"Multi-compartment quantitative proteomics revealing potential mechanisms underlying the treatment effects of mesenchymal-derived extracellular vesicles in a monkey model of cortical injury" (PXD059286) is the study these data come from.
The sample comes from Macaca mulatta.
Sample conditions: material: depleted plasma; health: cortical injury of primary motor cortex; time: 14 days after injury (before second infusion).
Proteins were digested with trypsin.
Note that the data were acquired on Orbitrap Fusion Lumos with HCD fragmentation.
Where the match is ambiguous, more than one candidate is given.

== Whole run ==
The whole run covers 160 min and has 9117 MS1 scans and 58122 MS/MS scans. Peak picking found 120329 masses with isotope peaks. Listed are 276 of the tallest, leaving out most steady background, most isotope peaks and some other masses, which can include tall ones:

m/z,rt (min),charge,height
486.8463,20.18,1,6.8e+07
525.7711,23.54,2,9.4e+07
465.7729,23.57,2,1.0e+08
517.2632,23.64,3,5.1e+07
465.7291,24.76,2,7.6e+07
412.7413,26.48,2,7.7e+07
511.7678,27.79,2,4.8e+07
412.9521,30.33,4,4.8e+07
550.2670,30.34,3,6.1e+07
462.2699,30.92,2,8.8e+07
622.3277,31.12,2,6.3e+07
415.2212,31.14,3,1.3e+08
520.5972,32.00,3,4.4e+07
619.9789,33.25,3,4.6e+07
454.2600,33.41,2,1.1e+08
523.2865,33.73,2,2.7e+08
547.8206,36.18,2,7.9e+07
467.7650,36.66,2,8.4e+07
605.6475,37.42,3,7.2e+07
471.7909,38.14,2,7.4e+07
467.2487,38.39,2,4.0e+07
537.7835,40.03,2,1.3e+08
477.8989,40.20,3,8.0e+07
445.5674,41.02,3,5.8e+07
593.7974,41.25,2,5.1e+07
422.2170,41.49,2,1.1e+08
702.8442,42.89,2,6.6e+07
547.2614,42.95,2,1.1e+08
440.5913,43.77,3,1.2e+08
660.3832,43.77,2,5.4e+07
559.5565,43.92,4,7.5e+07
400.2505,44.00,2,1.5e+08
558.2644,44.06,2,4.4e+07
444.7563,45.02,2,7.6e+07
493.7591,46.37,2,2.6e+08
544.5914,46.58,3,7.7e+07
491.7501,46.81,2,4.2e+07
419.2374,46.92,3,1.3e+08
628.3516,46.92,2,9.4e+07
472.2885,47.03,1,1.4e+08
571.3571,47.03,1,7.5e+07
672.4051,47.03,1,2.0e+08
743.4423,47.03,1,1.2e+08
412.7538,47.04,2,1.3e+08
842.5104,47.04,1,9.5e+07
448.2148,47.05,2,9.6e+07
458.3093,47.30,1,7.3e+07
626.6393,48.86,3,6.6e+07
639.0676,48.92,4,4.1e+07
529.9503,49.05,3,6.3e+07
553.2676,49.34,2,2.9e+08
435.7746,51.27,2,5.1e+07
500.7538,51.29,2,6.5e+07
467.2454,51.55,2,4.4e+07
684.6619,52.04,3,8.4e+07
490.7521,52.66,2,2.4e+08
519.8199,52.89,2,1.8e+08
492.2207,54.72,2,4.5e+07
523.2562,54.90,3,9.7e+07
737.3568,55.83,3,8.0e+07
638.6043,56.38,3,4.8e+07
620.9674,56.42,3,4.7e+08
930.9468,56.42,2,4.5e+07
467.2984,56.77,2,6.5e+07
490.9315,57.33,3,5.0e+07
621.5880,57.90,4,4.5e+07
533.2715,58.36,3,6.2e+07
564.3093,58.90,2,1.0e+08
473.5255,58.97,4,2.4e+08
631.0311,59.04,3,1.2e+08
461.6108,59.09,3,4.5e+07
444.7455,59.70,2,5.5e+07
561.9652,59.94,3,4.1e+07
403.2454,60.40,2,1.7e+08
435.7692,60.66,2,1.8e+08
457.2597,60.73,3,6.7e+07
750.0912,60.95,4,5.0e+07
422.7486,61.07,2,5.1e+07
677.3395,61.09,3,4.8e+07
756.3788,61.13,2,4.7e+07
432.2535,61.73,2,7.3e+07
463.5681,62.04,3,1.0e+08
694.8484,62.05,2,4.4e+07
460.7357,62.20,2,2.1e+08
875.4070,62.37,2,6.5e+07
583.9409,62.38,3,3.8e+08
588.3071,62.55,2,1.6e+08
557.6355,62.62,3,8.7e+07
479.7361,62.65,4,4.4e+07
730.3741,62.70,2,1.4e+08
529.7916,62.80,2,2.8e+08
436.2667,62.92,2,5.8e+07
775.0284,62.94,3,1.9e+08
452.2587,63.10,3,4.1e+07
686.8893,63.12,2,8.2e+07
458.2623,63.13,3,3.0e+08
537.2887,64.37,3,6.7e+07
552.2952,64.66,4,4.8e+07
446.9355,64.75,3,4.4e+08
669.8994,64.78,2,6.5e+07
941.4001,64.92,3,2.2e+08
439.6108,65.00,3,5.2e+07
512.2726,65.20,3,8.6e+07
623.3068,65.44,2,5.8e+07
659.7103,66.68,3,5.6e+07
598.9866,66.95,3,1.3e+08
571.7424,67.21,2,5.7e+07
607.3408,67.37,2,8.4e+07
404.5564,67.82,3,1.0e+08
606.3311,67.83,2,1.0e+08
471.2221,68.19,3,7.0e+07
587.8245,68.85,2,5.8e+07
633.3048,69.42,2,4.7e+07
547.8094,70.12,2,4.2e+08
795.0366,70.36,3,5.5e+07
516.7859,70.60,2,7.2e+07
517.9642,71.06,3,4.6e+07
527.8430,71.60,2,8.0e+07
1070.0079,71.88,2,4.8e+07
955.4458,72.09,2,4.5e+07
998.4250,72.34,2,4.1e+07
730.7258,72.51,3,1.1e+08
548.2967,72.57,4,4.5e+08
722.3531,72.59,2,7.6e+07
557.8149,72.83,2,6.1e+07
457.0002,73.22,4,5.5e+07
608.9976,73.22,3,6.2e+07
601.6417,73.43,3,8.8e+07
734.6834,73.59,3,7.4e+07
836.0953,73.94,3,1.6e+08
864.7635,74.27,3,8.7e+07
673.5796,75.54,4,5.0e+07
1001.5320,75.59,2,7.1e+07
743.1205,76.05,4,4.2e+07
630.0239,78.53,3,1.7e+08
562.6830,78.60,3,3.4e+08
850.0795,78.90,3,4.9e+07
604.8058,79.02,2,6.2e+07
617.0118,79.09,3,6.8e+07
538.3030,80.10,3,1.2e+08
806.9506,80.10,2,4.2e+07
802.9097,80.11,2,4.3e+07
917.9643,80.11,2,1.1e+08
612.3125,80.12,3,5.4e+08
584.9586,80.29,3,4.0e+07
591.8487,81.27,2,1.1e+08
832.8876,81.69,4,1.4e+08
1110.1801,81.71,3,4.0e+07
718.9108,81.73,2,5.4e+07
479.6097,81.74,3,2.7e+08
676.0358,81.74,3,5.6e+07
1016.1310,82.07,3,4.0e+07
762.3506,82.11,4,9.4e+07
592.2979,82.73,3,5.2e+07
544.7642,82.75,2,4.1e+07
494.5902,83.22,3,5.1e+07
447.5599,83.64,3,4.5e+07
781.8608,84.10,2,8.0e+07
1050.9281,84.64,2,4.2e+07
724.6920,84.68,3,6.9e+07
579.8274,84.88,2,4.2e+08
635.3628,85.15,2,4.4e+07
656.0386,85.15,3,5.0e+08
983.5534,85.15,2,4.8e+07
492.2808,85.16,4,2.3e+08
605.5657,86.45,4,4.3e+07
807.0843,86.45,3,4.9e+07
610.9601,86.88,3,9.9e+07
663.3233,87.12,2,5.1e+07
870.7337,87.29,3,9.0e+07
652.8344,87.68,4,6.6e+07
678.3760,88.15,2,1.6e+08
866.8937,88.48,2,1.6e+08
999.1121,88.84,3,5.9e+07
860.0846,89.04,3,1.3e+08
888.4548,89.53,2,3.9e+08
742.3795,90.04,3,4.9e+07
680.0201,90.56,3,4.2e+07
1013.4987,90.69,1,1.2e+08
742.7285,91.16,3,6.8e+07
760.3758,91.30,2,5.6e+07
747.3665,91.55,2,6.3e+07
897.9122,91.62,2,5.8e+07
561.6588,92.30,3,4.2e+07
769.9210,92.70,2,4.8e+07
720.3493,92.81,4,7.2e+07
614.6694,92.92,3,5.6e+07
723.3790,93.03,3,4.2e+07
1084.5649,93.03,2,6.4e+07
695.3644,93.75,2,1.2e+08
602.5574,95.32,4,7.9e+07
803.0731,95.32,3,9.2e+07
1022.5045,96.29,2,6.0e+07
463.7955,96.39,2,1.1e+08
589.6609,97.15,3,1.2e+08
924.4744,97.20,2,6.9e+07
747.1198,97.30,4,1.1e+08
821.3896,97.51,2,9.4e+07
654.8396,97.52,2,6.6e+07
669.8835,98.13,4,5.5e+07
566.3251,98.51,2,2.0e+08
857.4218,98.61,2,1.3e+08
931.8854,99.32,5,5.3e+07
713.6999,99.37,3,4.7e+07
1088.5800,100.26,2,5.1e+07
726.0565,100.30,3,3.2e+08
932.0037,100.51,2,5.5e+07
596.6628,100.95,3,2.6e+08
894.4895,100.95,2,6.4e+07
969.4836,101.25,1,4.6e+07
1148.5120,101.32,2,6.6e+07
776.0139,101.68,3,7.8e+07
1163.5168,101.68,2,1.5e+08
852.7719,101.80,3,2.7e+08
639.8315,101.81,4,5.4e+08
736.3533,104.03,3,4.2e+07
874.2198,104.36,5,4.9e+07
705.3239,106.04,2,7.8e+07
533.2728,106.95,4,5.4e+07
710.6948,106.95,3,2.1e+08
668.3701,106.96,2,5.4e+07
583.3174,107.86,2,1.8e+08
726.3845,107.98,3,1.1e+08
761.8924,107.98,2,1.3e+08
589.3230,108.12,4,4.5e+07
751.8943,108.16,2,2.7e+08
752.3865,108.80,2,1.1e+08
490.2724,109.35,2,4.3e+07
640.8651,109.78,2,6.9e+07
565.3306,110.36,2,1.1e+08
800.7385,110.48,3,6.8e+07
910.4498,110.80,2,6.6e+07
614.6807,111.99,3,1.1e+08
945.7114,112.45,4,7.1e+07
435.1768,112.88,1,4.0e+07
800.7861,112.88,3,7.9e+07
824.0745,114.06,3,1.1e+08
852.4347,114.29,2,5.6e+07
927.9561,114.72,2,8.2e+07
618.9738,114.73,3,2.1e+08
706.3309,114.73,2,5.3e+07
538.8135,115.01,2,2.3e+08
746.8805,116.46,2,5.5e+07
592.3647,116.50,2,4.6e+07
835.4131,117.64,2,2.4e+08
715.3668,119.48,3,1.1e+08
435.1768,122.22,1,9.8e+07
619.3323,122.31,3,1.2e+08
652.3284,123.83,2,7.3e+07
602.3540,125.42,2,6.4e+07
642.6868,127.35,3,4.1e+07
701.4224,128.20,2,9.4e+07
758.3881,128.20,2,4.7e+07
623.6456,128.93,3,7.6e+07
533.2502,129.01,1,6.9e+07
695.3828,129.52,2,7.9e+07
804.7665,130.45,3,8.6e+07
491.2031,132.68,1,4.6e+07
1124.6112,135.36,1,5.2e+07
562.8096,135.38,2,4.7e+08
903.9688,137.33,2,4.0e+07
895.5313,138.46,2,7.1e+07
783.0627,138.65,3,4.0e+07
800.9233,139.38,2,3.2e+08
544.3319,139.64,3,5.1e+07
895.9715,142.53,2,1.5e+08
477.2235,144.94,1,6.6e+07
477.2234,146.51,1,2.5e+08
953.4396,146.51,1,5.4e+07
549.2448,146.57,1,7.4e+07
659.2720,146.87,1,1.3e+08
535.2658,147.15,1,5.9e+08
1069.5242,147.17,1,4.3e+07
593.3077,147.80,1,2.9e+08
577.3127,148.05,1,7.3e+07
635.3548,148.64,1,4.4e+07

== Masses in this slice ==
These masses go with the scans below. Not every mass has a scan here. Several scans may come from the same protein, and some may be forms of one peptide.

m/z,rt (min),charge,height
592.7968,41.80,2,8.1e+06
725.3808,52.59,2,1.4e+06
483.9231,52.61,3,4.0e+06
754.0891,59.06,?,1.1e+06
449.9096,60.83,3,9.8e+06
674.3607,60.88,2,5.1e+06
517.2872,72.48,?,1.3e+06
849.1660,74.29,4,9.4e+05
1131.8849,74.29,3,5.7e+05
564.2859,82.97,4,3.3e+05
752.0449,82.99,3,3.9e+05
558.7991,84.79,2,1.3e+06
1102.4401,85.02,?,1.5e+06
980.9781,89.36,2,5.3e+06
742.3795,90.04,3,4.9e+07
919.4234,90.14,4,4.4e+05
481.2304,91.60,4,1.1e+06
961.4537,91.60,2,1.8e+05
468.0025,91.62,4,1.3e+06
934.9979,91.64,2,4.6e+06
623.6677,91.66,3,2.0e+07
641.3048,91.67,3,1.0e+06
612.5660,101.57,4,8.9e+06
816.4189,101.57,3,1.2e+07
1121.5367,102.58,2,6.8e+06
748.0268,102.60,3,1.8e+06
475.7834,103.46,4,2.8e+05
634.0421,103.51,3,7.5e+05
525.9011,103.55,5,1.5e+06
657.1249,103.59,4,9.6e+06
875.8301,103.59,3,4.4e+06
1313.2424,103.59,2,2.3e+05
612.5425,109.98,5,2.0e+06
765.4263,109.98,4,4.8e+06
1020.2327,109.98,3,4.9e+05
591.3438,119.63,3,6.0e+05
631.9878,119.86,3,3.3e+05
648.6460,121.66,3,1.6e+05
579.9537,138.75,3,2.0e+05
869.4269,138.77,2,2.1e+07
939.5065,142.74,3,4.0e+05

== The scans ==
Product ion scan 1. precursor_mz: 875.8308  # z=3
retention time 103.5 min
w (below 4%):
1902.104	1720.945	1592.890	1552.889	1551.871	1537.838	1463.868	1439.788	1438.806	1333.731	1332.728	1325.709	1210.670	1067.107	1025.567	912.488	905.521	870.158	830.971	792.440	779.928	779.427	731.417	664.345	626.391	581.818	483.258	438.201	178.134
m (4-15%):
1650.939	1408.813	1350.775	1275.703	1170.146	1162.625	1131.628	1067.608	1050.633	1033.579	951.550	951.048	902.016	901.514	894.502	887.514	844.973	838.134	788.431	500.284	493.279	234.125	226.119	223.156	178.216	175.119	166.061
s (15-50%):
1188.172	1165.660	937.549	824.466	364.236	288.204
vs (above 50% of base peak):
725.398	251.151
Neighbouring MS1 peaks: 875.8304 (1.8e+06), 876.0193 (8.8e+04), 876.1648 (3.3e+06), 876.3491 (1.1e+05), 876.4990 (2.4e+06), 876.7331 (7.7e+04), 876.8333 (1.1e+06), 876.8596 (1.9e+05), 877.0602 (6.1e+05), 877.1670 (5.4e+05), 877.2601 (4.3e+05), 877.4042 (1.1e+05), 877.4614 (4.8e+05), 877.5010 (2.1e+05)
Marked peaks: y1 175.119 | y2 288.204 | y4 500.284 | y6 725.398 | y7 824.466 | y8 937.549 | y9 1050.633 | y10 1165.660 | y12 1350.775 | y13 1463.868 | y19++ 1067.107 | y20++ 1131.628 | y21++ 1188.172 | y22+++ 838.134 | b2 251.151 | b3 364.236 | b4 493.279 | b6 664.345 | b7 792.440 | b8 905.521 | b9 1033.579 | b10 1162.625 | b10++ 581.818 | b11 1275.703 | b12 1332.728 | b14++ 788.431 | b15++ 844.973 | b16++ 901.514 | b17++ 951.048 | y4-NH3 483.258 | b8-H2O 887.514 | b14-H2O++ 779.427 | a2 223.156 | prec-NH3+++ 870.158 | int PQ 226.119 | int PQPD 438.201 | b14-H2O++ 13C 779.928 | b16++ 13C 902.016 | b17++ 13C 951.550 | y19++ 13C 1067.608 | b12 13C 1333.731
Proposed peptide: LHLEGNKLQELGKDLLVPQPDLR (confident, 99%)

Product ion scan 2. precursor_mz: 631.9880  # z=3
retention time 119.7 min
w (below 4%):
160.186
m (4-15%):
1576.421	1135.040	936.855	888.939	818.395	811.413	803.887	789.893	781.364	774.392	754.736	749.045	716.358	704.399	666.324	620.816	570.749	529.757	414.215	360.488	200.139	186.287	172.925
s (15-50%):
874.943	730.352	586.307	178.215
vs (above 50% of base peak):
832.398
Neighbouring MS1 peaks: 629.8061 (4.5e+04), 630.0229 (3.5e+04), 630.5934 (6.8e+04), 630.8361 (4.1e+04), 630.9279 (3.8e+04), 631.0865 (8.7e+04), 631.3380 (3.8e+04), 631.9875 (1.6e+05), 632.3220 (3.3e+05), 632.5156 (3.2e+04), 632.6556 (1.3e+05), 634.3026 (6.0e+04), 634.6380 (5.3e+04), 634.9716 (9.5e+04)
Marked peaks: b9++ 586.307 | b10++ 666.324 | b11++ 730.352 | b12++ 803.887 | b13++ 832.398 | b14++ 888.939
Proposed peptide: RC(cam)RDPLPYIC(cam)QFGIV (confident, 99%)

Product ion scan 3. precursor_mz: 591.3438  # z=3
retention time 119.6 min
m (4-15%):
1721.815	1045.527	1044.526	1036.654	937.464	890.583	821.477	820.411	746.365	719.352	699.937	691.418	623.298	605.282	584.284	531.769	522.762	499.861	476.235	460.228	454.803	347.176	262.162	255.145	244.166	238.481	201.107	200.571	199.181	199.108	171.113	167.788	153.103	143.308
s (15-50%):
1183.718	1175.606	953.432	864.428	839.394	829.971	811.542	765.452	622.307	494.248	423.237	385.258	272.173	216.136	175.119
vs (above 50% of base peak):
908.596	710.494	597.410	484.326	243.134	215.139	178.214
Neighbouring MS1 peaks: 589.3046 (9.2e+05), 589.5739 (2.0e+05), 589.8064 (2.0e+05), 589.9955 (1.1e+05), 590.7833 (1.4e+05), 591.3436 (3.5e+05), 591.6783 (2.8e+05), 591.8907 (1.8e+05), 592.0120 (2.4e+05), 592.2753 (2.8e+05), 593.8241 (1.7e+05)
Marked peaks: y1 175.119 | y2 272.173 | y3 385.258 | y4 484.326 | y5 597.410 | y6 710.494 | y7 811.542 | y8 908.596 | y8++ 454.803 | y9 1036.654 | y10 1183.718 | y13++ 765.452 | y14++ 829.971 | b2 243.134 | b7 864.428 | b9++ 531.769 | b10 1175.606 | y2-NH3 255.145 | y8-H2O 890.583 | y12-NH3++ 691.418 | b6-NH3 719.352 | b9-H2O 1044.526 | b9-H2O++ 522.762 | a2 215.139 | int PT-CO 171.113 | int PT 199.108 | int SK 216.136 | int MSK 347.176 | int MSKF 494.248 | b9-H2O 13C 1045.527
Proposed peptide: LEMSKFQPTLLVLPR (confident, 99%)

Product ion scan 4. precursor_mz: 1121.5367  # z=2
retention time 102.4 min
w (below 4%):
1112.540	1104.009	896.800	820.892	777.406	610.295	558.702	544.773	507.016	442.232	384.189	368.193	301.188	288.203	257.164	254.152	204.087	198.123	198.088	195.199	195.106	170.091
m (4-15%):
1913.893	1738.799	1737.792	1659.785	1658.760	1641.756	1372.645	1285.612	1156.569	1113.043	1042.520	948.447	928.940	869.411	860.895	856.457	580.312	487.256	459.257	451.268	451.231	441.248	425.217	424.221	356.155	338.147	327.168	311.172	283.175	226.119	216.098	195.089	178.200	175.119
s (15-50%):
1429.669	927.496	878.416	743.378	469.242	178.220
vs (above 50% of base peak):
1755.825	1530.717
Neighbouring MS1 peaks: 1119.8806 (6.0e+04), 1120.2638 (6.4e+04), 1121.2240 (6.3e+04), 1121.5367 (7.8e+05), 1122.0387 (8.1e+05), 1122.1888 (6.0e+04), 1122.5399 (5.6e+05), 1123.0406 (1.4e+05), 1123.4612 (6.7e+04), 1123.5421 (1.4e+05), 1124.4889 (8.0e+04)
Marked peaks: y1 175.119 | y2 288.203 | y3 451.268 | y4 580.312 | y5 743.378 | y6 856.457 | y7 927.496 | y8 1042.520 | y9 1156.569 | y10 1285.612 | y11 1372.645 | y12 1429.669 | y13 1530.717 | y14 1658.760 | y15 1755.825 | y15++ 878.416 | y16++ 928.940 | y17 1913.893 | b3 216.098 | b6 487.256 | y14-NH3 1641.756 | y14-H2O++ 820.892 | y15-NH3 1738.799 | y15-H2O++ 869.411 | y17-H2O++ 948.447 | b3-H2O 198.088 | b4-H2O 311.172 | b5-H2O 368.193 | b6-H2O 469.242 | a6 459.257 | prec-H2O++ 1112.540 | int PQ-CO 198.123 | int PQ 226.119 | int TPQ 327.168 | int GTPQ 384.189 | prec-H2O++ 13C 1113.043
Proposed peptide: GGTLGTPQTGSENDALYEYLR (confident, 99%)

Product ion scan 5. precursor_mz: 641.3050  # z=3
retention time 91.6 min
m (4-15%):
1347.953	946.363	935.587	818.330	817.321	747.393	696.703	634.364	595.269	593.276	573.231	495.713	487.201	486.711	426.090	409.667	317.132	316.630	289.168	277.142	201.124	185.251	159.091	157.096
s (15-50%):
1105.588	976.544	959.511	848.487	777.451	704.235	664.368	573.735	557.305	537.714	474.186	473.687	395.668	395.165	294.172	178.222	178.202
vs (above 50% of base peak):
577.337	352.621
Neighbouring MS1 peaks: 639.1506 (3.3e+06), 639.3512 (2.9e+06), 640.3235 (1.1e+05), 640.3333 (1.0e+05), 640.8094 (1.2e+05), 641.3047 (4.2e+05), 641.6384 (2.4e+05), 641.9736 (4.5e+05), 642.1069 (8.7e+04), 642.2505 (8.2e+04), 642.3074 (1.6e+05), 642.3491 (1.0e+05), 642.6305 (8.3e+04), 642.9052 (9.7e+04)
Marked peaks: y5 577.337 | y5++ 289.168 | y6 664.368 | y7 777.451 | y8 848.487 | y9 976.544 | y10 1105.588 | b2 294.172 | b5 704.235 | b5++ 352.621 | b6 817.321 | b7 946.363 | b7++ 473.687 | b8++ 537.714 | b9++ 573.231 | y9-NH3 959.511 | b2-NH3 277.142 | int LS 201.124
Proposed peptide: HRLEDIEQALSPSVFK plus an iron(III) ion in place of three protons (+52.911 Da), site not determined (fairly confident, 90%)

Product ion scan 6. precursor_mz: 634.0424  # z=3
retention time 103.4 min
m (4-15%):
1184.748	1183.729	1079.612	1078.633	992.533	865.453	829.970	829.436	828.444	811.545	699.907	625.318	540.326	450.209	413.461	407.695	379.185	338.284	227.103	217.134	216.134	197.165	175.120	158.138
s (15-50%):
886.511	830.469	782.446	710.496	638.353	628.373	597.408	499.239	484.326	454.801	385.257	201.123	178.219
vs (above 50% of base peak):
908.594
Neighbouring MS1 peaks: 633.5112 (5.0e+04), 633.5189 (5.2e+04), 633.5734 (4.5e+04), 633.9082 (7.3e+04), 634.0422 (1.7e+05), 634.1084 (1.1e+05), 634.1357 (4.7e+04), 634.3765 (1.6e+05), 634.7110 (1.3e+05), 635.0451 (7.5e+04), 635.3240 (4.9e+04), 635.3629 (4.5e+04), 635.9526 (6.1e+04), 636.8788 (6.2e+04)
Relative to scan 3, this peptide measures about 128.10 Da heavier. Shared peaks include that scan's y4, y5, y6, y7, y8, y8++, y10 and y14++. Shifted by that mass: that scan's b7 to 992.533 (b8 here).
Marked peaks: y1 175.120 | y3 385.257 | y4 484.326 | y5 597.408 | y6 710.496 | y7 811.545 | y8 908.594 | y8++ 454.801 | y10 1183.729 | y14++ 829.970 | y15++ 886.511 | b8 992.533 | prec-NH3+++ 628.373 | int SK 216.134 | y14++ 13C 830.469
Proposed peptide: KLEMSKFQPTLLVLPR (confident, 99%)

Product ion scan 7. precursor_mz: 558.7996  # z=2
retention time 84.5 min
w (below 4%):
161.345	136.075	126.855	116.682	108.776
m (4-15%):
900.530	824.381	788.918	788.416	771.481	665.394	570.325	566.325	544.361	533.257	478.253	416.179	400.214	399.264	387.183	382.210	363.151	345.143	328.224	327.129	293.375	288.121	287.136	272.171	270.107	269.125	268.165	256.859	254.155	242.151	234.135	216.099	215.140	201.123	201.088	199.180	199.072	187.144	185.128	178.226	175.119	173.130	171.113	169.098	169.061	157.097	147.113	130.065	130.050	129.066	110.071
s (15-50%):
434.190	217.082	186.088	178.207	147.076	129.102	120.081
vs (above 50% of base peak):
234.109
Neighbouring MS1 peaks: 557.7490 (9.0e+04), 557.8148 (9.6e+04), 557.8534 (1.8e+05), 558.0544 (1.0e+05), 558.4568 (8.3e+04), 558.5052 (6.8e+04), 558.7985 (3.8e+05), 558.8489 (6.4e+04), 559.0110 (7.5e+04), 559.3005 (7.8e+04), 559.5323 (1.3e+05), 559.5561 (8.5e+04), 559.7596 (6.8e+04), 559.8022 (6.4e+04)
Marked peaks: y1 147.076 | y2 234.109 | y3 363.151 | y4 434.190 | y5 533.257 | b2 186.088 | b3 287.136 | y1-H2O 129.066 | y1-NH3 130.050 | y2-H2O 216.099 | y2-NH3 217.082 | y3-H2O 345.143 | y4-H2O 416.179 | b2-NH3 169.061 | b3-H2O 269.125 | b3-NH3 270.107 | b4-H2O 382.210 | b6-H2O 566.325 | b7-H2O 665.394 | int AV 171.113 | int LA 185.128 | int TL-CO 187.144 | int AE 201.088 | int TL 215.140 | int AVA 242.151 | int AES 288.121 | int TLL 328.224 | int TLLA 399.264
Proposed peptide: GQTLLAVAESQ (confident, 99%)

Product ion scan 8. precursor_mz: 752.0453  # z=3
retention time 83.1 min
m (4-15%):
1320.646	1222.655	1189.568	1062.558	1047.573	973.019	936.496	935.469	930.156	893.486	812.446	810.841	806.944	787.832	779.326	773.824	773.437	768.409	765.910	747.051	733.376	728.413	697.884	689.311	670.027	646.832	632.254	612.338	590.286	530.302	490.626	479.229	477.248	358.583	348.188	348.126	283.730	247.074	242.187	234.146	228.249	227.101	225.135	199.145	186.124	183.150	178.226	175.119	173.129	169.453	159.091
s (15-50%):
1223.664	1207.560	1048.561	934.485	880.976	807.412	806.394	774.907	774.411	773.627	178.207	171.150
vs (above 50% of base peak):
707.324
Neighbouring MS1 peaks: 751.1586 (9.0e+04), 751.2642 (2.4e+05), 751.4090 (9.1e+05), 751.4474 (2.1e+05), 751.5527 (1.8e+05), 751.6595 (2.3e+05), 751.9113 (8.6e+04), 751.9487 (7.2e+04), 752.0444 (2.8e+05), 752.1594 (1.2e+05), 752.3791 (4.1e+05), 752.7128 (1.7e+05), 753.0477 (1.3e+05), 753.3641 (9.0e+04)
Marked peaks: y2 234.146 | y3 348.188 | y4 479.229 | y6 707.324 | y7 806.394 | y8 934.485 | y9 1047.573 | y17+++ 670.027 | b2 247.074 | b3 348.126 | b5 632.254 | b6 779.326 | b10 1207.560 | b11 1320.646 | b13++ 774.411 | y6-H2O 689.311 | b10-H2O 1189.568 | int FKNS 477.248 | b13++ 13C 774.907
Proposed peptide: MDTFHFKNSVIKVPMMNSK (confident, 99%)

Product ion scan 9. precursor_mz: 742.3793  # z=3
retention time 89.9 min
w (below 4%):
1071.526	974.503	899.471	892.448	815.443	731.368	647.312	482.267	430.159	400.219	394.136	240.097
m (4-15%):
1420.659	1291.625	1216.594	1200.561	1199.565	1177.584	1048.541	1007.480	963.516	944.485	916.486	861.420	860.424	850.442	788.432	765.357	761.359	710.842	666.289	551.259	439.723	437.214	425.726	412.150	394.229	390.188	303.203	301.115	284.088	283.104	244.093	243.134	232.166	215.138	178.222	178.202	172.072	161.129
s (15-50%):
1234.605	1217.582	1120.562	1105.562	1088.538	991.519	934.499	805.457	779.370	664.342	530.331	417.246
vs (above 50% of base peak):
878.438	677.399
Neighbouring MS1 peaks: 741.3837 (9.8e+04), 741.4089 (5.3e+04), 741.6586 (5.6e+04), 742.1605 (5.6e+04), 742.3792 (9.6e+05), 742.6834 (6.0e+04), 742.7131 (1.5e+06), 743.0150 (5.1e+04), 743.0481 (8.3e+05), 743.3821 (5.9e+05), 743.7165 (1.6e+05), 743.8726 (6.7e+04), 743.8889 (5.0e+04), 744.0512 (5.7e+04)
Marked peaks: none made
Proposed peptide: unidentified

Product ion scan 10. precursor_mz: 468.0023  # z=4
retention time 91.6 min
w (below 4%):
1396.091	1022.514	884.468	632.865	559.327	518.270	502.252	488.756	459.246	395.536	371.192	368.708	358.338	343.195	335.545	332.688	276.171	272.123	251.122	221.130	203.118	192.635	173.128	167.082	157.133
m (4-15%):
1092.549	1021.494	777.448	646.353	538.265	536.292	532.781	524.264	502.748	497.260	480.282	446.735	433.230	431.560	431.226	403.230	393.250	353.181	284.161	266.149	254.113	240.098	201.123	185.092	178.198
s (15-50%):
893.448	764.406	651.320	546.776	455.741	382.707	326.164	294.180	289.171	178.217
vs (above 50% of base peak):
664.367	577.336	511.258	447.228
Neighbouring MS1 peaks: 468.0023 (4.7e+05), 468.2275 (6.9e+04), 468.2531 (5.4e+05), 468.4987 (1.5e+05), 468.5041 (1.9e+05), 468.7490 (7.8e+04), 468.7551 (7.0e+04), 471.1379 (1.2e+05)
Compared with scan 5, this peptide measures about 52.91 Da lighter. Recurring here: that scan's y5, y5++, y6 and y7. Moved by the same mass, divided by the ion's charge: that scan's b5 to 651.320, b5++ to 326.164, b6 to 764.406, b7 to 893.448, b7++ to 447.228.
Marked peaks: y2 294.180 | y3 393.250 | y4 480.282 | y5 577.336 | y5++ 289.171 | y6 664.367 | y6++ 332.688 | y7 777.448 | b4 536.292 | b5 651.320 | b5++ 326.164 | b6 764.406 | b6++ 382.707 | b7 893.448 | b7++ 447.228 | b8++ 511.258 | b9 1092.549 | b9++ 546.776 | b11+++ 431.560 | y2-H2O 276.171 | y5-H2O 559.327 | y6-H2O 646.353 | b8-H2O++ 502.252 | b8-NH3++ 502.748 | b9-NH3++ 538.265 | int SP-H2O 167.082 | int LS-CO 173.128 | int SP 185.092 | int LS 201.123 | int SPS-H2O 254.113 | int PSV-H2O 266.149 | int SPS 272.123 | int PSV 284.161 | int IEQ-H2O 353.181 | int IEQ 371.192 | int PSVF 431.226
Proposed peptide: HRLEDIEQALSPSVFK (confident, 99%)

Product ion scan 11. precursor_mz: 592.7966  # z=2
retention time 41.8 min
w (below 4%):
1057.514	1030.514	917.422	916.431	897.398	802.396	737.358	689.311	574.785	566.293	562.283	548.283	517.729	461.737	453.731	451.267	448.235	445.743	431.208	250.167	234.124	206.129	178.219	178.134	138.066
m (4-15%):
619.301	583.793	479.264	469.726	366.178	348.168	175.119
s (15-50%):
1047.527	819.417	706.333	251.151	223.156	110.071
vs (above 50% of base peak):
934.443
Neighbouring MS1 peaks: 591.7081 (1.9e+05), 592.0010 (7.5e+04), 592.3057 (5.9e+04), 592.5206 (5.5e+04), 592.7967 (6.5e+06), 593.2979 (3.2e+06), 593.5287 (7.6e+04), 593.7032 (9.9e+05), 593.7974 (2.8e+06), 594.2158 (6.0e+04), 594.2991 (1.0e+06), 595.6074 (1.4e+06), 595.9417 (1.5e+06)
Marked peaks: y1 175.119 | y3 448.235 | y4 562.283 | y5 619.301 | y6 706.333 | y7 819.417 | y8 934.443 | y9 1047.527 | b2 251.151 | b3 366.178 | b4 479.264 | b5 566.293 | b7 737.358 | b8 897.398 | y3-NH3 431.208 | y6-NH3 689.311 | y7-NH3 802.396 | y8-H2O 916.431 | y8-NH3 917.422 | b3-H2O 348.168 | b5-H2O 548.283 | a2 223.156 | a4 451.267 | prec-H2O++ 583.793 | H immonium 110.071
Proposed peptide: HLDLSGNC(cam)LR (confident, 99%)

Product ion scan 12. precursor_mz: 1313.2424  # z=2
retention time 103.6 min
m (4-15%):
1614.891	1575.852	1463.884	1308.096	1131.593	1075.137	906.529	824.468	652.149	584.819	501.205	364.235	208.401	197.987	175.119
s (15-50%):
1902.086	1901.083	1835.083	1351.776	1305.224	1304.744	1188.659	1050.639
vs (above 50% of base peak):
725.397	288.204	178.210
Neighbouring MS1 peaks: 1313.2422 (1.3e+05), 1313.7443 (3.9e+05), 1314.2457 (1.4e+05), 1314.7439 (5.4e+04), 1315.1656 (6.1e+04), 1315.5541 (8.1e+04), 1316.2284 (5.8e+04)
Same neutral mass as scan 1, at another charge and at about the same time. Recurring here: that scan's b3, y1, y2, y6, y7 and y9.
Marked peaks: y1 175.119 | y2 288.204 | y6 725.397 | y7 824.468 | y9 1050.639 | b3 364.235 | b14 1575.852 | b17 1901.083 | prec-NH3++ 1304.744 | b17 13C 1902.086
Proposed peptide: LHLEGNKLQELGKDLLVPQPDLR (fairly confident, 90%)

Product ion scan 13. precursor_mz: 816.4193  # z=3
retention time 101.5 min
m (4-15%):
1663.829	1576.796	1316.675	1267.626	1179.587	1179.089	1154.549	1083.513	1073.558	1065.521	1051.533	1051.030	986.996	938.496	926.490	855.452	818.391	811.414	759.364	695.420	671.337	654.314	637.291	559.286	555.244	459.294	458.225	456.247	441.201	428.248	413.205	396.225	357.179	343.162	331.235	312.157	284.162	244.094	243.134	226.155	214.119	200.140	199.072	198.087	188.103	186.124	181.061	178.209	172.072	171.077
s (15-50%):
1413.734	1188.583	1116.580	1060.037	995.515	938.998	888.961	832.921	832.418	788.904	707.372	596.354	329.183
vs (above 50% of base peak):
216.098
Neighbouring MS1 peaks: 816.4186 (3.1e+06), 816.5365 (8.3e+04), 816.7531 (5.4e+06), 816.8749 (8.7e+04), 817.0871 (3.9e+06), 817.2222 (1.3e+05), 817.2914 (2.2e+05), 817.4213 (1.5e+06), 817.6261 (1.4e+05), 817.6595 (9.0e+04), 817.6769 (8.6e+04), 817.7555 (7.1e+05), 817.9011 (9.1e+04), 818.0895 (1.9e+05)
Marked peaks: y3 331.235 | y4 459.294 | y5 596.354 | y6 695.420 | y7 855.452 | y8 926.490 | y9 1073.558 | y10 1188.583 | y11 1316.675 | y12 1413.734 | y12++ 707.372 | y13 1576.796 | y13++ 788.904 | y14 1663.829 | y14++ 832.418 | y15++ 888.961 | y16++ 938.496 | y17++ 995.515 | y18++ 1060.037 | y19++ 1116.580 | b2 216.098 | b3 329.183 | b4 458.225 | b6 671.337 | y17-NH3++ 986.996 | y18-H2O++ 1051.030 | y18-NH3++ 1051.533 | b2-H2O 198.087 | b2-NH3 199.072 | b3-NH3 312.157 | b4-NH3 441.201 | b5-NH3 555.244 | b6-NH3 654.314 | a2 188.103 | int NV-CO 186.124 | int NV 214.119 | int PK 226.155 | int LE 243.134 | int EN 244.094 | int ENV 343.162 | int NLE 357.179 | int LENV 456.247 | int PKDFA 559.286 | y14++ 13C 832.921 | y16++ 13C 938.998
Proposed peptide: TNLENVLSYPKDFAC(cam)VHQALK (confident, 99%)

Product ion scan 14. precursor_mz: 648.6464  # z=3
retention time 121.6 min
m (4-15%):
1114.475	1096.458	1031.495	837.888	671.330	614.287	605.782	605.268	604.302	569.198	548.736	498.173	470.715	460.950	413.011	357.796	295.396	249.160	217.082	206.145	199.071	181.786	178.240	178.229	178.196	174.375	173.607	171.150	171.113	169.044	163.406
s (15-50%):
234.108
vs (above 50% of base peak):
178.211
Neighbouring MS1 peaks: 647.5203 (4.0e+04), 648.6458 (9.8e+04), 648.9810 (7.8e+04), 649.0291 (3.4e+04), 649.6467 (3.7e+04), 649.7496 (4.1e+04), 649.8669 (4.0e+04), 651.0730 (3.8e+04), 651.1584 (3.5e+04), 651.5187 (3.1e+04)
Marked peaks: y2 234.108 | y6 604.302 | b5 498.173 | b6 569.198 | b11 1114.475 | b12++ 614.287 | y2-NH3 217.082 | b11-H2O 1096.458 | b11-H2O++ 548.736 | b12-H2O++ 605.268 | b12-NH3++ 605.782
Proposed peptide: C(pyrocam)AGPEAMKGQTLLAVAESQ (doubtful, 35%)

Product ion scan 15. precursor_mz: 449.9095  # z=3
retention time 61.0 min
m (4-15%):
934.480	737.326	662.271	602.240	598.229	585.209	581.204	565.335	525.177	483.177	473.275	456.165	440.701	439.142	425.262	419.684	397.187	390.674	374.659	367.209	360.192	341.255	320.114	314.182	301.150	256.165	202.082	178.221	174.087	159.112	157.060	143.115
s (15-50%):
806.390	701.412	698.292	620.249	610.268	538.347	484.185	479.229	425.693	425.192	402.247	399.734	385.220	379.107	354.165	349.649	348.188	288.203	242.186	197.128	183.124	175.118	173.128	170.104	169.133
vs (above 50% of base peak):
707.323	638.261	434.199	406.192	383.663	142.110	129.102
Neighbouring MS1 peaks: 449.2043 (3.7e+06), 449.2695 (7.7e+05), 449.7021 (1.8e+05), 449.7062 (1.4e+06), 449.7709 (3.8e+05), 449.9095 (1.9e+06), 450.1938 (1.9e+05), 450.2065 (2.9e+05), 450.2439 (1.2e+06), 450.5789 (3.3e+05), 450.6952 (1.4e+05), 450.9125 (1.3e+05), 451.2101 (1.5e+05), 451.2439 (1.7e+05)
Against scan 8, this peptide measures about 906.41 Da lighter. The peaks in common include that scan's y3, y4, y6, y7 and y8. Shifted by that mass: scan 8's b10 to 301.150 (b3 here).
Marked peaks: y3 348.188 | y4 479.229 | y5 610.268 | y6 707.323 | y6++ 354.165 | y7 806.390 | y8 934.480 | b2 202.082 | b3 301.150 | y1-H2O 129.102 | a2 174.087
Proposed peptide: NSVIKVPMMNSK (confident, 99%)

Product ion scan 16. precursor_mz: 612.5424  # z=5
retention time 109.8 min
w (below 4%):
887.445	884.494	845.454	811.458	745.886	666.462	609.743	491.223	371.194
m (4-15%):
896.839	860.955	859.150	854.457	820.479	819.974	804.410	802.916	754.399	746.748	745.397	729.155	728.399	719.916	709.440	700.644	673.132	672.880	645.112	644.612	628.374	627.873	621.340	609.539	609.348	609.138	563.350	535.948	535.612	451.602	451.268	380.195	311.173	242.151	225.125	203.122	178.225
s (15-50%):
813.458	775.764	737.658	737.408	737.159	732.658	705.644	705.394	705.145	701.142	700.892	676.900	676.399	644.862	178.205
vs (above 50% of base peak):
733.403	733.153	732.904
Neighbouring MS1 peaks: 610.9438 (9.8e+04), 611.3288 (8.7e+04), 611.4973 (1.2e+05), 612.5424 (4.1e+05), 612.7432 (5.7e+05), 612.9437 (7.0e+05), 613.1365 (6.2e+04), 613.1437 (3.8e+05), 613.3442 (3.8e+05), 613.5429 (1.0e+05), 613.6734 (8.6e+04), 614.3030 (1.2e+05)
Marked peaks: y6 709.440 | y9++ 563.350 | y10++ 627.873 | y11++ 676.399 | y11+++ 451.268 | y12++ 719.916 | y14++ 819.974 | y15++ 884.494 | y19+++ 746.748 | y20+++ 775.764 | y21+++ 813.458 | y22+++ 859.150 | y23+++ 896.839 | b2 242.151 | b3 371.194 | b5 621.340 | b5++ 311.173 | b13++ 754.399 | b15++ 854.457 | y14-NH3++ 811.458 | b2-NH3 225.125 | b13-H2O++ 745.397 | b13-NH3++ 745.886 | b15-H2O++ 845.454 | prec-NH3^5 609.138 | int ELH 380.195 | y11+++ 13C 451.602 | y10++ 13C 628.374 | y11++ 13C 676.900 | y14++ 13C 820.479
Proposed peptide: LQELHLSSNRLESLSPEFLRPVPQLR (confident, 99%)

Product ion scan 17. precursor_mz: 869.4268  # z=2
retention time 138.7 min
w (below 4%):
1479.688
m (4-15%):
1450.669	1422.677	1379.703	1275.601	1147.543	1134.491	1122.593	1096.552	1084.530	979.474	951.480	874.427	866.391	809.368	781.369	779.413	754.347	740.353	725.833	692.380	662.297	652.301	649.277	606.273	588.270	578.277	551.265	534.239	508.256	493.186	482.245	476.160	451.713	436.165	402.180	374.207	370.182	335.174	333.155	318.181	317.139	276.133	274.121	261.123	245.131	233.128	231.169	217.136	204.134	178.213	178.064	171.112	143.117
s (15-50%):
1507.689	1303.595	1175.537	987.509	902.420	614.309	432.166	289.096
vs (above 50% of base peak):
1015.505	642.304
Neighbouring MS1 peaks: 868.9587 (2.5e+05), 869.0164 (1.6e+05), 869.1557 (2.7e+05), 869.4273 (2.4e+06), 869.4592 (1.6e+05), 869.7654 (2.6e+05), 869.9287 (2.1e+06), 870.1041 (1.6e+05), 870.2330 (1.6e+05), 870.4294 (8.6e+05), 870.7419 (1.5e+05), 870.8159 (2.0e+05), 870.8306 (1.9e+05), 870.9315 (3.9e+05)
Relative to scan 2, this peptide measures about 156.10 Da lighter. Shifted by that mass, divided by the ion's charge: that scan's b9++ to 508.256 (b8++ here), b10++ to 588.270 (b9++ here), b11++ to 652.301 (b10++ here), b12++ to 725.833 (b11++ here), b13++ to 754.347 (b12++ here).
Marked peaks: y2 231.169 | y9 1096.552 | b2 317.139 | b3 432.166 | b5 642.304 | b7 902.420 | b7++ 451.713 | b8 1015.505 | b8++ 508.256 | b9 1175.537 | b9++ 588.270 | b10 1303.595 | b10++ 652.301 | b11 1450.669 | b11++ 725.833 | b12 1507.689 | b12++ 754.347 | a5 614.309 | a7 874.427 | a8 987.509 | a9 1147.543 | a10 1275.601 | a11 1422.677 | a12 1479.688 | int GI-CO 143.117 | int GI 171.112 | int PY-CO 233.128 | int PY 261.123 | int IC(cam) 274.121 | int QF 276.133 | int C(cam)Q 289.096 | int FGI 318.181 | int QFG 333.155 | int LPY 374.207 | int IC(cam)Q 402.180 | int C(cam)QF 436.165 | int C(cam)QFG 493.186 | int PYIC(cam) 534.239 | int PYIC(cam)Q 662.297 | int PYIC(cam)QF 809.368
Proposed peptide: C(cam)RDPLPYIC(cam)QFGIV (confident, 99%)

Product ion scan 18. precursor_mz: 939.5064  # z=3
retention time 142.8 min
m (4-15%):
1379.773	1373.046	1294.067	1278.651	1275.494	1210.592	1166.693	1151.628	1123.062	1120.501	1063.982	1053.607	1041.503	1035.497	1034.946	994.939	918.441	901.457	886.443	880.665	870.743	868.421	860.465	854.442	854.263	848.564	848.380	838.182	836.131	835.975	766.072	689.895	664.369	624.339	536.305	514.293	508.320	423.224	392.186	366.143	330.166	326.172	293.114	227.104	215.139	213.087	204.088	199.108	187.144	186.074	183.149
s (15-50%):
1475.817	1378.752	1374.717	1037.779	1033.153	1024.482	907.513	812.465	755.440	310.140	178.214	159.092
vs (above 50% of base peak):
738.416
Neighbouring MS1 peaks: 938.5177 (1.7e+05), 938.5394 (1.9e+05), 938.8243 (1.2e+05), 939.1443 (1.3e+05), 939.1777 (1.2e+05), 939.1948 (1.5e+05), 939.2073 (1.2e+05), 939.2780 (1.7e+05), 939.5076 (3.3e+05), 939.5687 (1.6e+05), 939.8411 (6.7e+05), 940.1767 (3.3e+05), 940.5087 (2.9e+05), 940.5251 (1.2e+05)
Marked peaks: y6 755.440 | y7 812.465 | y9 1053.607 | y10 1166.693 | y12 1378.752 | y12++ 689.895 | y13 1475.817 | y13++ 738.416 | b2 215.139 | b3 330.166 | b5 514.293 | b8-NH3 868.421 | b11-H2O 1210.592 | a2 187.144 | int PPD 310.140 | int PDL 326.172 | int LPPD 423.224 | int PDLLQG 624.339 | int PPDLLQ 664.369
Proposed peptide: TLDLAENQLETLPPDLLQGPLQLER (fairly confident, 90%)

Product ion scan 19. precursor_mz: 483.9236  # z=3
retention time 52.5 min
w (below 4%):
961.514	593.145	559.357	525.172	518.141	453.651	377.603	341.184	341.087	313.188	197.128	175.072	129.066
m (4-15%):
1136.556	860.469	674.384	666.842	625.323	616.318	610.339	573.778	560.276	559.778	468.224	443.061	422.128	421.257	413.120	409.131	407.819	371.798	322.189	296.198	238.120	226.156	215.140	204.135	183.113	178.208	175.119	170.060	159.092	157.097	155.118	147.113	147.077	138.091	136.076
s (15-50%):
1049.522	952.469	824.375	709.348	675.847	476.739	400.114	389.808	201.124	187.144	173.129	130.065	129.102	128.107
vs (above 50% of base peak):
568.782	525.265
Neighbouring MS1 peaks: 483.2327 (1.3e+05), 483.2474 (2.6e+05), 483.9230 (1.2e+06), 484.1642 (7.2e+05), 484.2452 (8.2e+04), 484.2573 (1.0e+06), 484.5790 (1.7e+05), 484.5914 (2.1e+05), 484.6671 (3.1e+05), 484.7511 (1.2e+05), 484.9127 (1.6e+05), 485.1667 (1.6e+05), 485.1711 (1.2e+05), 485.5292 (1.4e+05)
Marked peaks: y1 175.119 | y2 322.189 | y3 421.257 | y5 709.348 | y6 824.375 | y7 952.469 | y7++ 476.739 | y8 1049.522 | y8++ 525.265 | y9 1136.556 | y9++ 568.782 | y10++ 625.323 | y11++ 675.847 | b2 201.124 | y7-NH3++ 468.224 | y9-H2O++ 559.778 | y10-H2O++ 616.318 | y11-H2O++ 666.842 | b2-H2O 183.113 | b3-H2O 296.198 | a2 173.129 | int TL-CO 187.144 | int TL-H2O 197.128 | int TL 215.140 | int PK 226.156 | int SPK 313.188 | int PKD 341.184 | y9-H2O++ 13C 560.276
Proposed peptide: VTLSPKDC(cam)QVFR (confident, 99%)

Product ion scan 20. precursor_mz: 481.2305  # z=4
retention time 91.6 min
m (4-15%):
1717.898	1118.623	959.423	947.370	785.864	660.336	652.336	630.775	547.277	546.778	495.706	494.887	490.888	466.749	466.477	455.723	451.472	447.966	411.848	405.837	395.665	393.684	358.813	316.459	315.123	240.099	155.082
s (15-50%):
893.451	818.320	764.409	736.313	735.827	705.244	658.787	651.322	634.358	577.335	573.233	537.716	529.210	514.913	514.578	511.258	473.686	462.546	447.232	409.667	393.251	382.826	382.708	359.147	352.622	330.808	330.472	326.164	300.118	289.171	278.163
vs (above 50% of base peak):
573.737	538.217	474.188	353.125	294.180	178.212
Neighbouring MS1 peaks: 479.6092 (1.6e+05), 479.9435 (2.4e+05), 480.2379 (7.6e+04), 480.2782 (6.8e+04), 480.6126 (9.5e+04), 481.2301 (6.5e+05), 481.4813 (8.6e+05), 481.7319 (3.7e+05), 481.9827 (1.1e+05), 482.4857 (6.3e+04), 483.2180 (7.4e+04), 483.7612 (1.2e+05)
The same neutral mass as scan 5, at another charge and at about the same time. A modification may sit on another residue here, which would move the fragments between the two sites. Recurring here: that scan's b7++, b8++, b9++, y5 and y5++.
Marked peaks: y2 294.180 | y3 393.251 | y5 577.335 | y5++ 289.171 | b5 651.322 | b5++ 326.164 | b6 764.409 | b6++ 382.708 | b7++ 473.686 | b8++ 537.716 | b8+++ 358.813 | b9++ 573.233
Proposed peptide: HRLEDIEQALSPSVFK and an iron(III) ion in place of three protons (+52.911 Da), position not fixed by the fragments (fairly confident, 90%)

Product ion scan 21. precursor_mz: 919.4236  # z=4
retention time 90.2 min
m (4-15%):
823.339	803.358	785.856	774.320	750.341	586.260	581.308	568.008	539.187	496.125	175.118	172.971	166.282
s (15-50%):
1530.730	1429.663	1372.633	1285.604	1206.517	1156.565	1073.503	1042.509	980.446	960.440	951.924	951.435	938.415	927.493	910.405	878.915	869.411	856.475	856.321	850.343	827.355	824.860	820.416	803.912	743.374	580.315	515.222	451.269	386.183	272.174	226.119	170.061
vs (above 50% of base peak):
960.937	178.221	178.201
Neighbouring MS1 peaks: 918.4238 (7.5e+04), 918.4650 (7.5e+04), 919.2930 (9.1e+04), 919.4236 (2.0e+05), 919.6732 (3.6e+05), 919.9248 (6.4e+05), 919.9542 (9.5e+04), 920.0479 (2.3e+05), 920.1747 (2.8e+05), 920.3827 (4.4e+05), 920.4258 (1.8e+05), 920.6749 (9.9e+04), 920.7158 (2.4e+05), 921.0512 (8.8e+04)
Relative to scan 4, this peptide measures about 1432.61 Da heavier. The peaks in common include scan 4's y5, y7, y8, y9, y10, y11, y12 and y13.
Marked peaks: y1 175.118 | y3 451.269 | y4 580.315 | y5 743.374 | y7 927.493 | y8 1042.509 | y9 1156.565 | y10 1285.604 | y11 1372.633 | y12 1429.663 | y13 1530.730 | b3 386.183 | b4 515.222 | b5 586.260 | b14++ 774.320 | b15++ 824.860 | b18++ 960.440 | y15-H2O++ 869.411 | b18-H2O++ 951.435 | b18-NH3++ 951.924 | int PQ 226.119 | b18++ 13C 960.937
Proposed peptide: TFHEASEDC(cam)ISRGGTLGTPQTGSENDALYEYLR (confident, 99%)

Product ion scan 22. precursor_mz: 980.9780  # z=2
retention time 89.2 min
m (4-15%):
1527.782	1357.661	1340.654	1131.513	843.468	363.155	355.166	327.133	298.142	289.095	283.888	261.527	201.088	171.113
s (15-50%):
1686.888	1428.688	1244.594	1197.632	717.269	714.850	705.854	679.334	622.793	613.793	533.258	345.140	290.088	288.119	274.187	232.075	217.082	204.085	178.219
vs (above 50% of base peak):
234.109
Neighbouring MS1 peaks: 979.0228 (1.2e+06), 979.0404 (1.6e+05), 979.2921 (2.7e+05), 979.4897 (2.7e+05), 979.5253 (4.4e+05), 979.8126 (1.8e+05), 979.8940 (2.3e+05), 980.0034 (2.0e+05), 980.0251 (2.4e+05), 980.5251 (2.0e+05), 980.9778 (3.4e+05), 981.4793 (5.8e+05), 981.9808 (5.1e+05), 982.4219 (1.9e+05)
Relative to scan 7, the neutral mass is about 844.36 Da heavier. Shared peaks include that scan's y2, y3 and y5. Moved by the same mass: scan 7's b3 to 1131.513 (b11 here).
Marked peaks: y2 234.109 | y3 363.155 | y5 533.258 | b2 232.075 | b3 289.095 | b7 717.269 | b11 1131.513 | b12 1244.594 | b12++ 622.793 | b13 1357.661 | b13++ 679.334 | b14 1428.688 | b14++ 714.850 | b15 1527.782 | y2-NH3 217.082 | y3-H2O 345.140 | b12-H2O++ 613.793 | b13-NH3 1340.654 | b14-H2O++ 705.854 | int AV 171.113 | int EA 201.088 | int AES 288.119 | int PEA 298.142
Proposed peptide: C(cam)AGPEAMKGQTLLAVAESQ (confident, 99%)

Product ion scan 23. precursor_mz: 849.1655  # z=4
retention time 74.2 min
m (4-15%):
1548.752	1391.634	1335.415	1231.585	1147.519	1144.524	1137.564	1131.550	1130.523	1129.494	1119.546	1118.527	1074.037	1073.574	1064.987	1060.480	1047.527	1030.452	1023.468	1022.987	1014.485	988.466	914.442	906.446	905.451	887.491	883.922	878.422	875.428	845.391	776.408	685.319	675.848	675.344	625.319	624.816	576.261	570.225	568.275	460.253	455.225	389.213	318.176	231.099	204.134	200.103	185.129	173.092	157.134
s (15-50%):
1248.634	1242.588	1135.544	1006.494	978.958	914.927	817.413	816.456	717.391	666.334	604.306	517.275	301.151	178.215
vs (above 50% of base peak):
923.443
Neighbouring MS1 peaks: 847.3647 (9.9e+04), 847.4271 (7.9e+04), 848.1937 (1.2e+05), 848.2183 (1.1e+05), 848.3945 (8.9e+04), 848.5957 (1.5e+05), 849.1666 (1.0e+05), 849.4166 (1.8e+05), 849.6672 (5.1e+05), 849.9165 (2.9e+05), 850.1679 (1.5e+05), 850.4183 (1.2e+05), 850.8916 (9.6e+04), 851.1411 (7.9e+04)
Marked peaks: y2 204.134 | y3 318.176 | y4 389.213 | y5 460.253 | y6 517.275 | y7 604.306 | y8 717.391 | y9 816.456 | y10 887.491 | y11 1047.527 | y17++ 817.413 | y19++ 923.443 | y21++ 1022.987 | b2 185.129 | b6 776.408 | b7 905.451 | b8 1006.494 | b9 1135.544 | b9++ 568.275 | b10 1248.634 | b10++ 624.816 | b11++ 675.344 | b13 1548.752 | y3-NH3 301.151 | y12-NH3 1144.524 | y19-H2O++ 914.442 | y19-NH3++ 914.927 | y20-NH3++ 978.958 | y21-NH3++ 1014.485 | y22-NH3++ 1064.987 | b9-NH3 1118.527 | b10-NH3 1231.585 | b11-H2O++ 666.334 | a2 157.134 | int TA 173.092 | int AQ 200.103 | int ET 231.099 | int PDGGK 455.225 | b10++ 13C 625.319 | b11++ 13C 675.848
Proposed peptide: IAYKNWETEITAQPDGGKTENC(cam)AVLSGAANGK (confident, 99%)

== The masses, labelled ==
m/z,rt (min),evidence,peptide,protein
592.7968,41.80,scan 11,HLDLSGNC(cam)LR,LRG1
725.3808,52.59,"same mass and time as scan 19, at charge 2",VTLSPKDC(cam)QVFR,LRG1
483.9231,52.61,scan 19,VTLSPKDC(cam)QVFR,LRG1
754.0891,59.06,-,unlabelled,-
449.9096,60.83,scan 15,NSVIKVPMMNSK,SERPING1
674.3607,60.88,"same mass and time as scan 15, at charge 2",NSVIKVPMMNSK,SERPING1
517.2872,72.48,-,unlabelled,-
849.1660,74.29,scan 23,IAYKNWETEITAQPDGGKTENC(cam)AVLSGAANGK,CLEC3B
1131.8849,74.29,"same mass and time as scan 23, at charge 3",IAYKNWETEITAQPDGGKTENC(cam)AVLSGAANGK,CLEC3B
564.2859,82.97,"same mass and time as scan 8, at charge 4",MDTFHFKNSVIKVPMMNSK,SERPING1
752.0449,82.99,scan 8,MDTFHFKNSVIKVPMMNSK,SERPING1
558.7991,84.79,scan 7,GQTLLAVAESQ,LRG1
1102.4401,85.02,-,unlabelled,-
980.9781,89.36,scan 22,C(cam)AGPEAMKGQTLLAVAESQ,LRG1
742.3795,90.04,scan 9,unlabelled,-
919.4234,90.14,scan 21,TFHEASEDC(cam)ISRGGTLGTPQTGSENDALYEYLR,CLEC3B
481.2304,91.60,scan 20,HRLEDIEQALSPSVFK with an iron(III) ion in place of three protons (+52.911 Da) (unlocalised),SERPING1
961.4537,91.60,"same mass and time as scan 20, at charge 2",HRLEDIEQALSPSVFK with an iron(III) ion in place of three protons (+52.911 Da) (unlocalised),SERPING1
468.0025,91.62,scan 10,HRLEDIEQALSPSVFK,SERPING1
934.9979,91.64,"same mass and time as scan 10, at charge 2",HRLEDIEQALSPSVFK,SERPING1
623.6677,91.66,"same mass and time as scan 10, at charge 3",HRLEDIEQALSPSVFK,SERPING1
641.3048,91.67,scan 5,"HRLEDIEQALSPSVFK plus an iron(III) ion in place of three protons (+52.911 Da), site not determined",SERPING1
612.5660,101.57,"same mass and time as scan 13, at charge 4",TNLENVLSYPKDFAC(cam)VHQALK,SERPING1
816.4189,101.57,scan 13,TNLENVLSYPKDFAC(cam)VHQALK,SERPING1
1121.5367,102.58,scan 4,GGTLGTPQTGSENDALYEYLR,CLEC3B
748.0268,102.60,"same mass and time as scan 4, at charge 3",GGTLGTPQTGSENDALYEYLR,CLEC3B
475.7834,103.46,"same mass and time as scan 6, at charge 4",KLEMSKFQPTLLVLPR,SERPING1
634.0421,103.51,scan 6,KLEMSKFQPTLLVLPR,SERPING1
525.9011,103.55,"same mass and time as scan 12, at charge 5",LHLEGNKLQELGKDLLVPQPDLR,LRG1
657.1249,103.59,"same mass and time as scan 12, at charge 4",LHLEGNKLQELGKDLLVPQPDLR,LRG1
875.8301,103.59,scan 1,LHLEGNKLQELGKDLLVPQPDLR,LRG1
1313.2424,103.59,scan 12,LHLEGNKLQELGKDLLVPQPDLR,LRG1
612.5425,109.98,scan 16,LQELHLSSNRLESLSPEFLRPVPQLR,LRG1
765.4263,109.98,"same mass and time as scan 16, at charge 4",LQELHLSSNRLESLSPEFLRPVPQLR,LRG1
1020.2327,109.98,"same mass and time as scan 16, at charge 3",LQELHLSSNRLESLSPEFLRPVPQLR,LRG1
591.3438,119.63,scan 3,LEMSKFQPTLLVLPR,SERPING1
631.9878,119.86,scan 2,RC(cam)RDPLPYIC(cam)QFGIV,CLEC3B
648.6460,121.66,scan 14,C(pyrocam)AGPEAMKGQTLLAVAESQ (only a guess),"LRG1, if the peptide is right"
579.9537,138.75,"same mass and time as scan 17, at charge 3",C(cam)RDPLPYIC(cam)QFGIV,CLEC3B
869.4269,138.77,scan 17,C(cam)RDPLPYIC(cam)QFGIV,CLEC3B
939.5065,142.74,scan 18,TLDLAENQLETLPPDLLQGPLQLER,LRG1

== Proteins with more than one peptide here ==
- Scans 1, 7, 11, 12, 16, 18, 19 and 22: 7 peptides of Leucine rich alpha-2-glycoprotein 1 (LRG1, F7HCV8). These scans cover residues 72-83, 130-155, 204-213, 228-275 and 365-383 of its 383 residues. Scan 14 may belong here too.
- Scans 2, 4, 17, 21 and 23: 5 peptides of C-type lectin domain family 3 member B (CLEC3B, F6T0W5). These scans cover residues 90-122, 152-183 and 188-202 of its 202 residues.
- Scans 3, 5, 6, 8, 10, 13, 15 and 20: 6 peptides of Plasma protease C1 inhibitor (SERPING1, F7F4G6). These scans cover residues 318-338, 437-455, 492-507 and 512-527 of its 627 residues.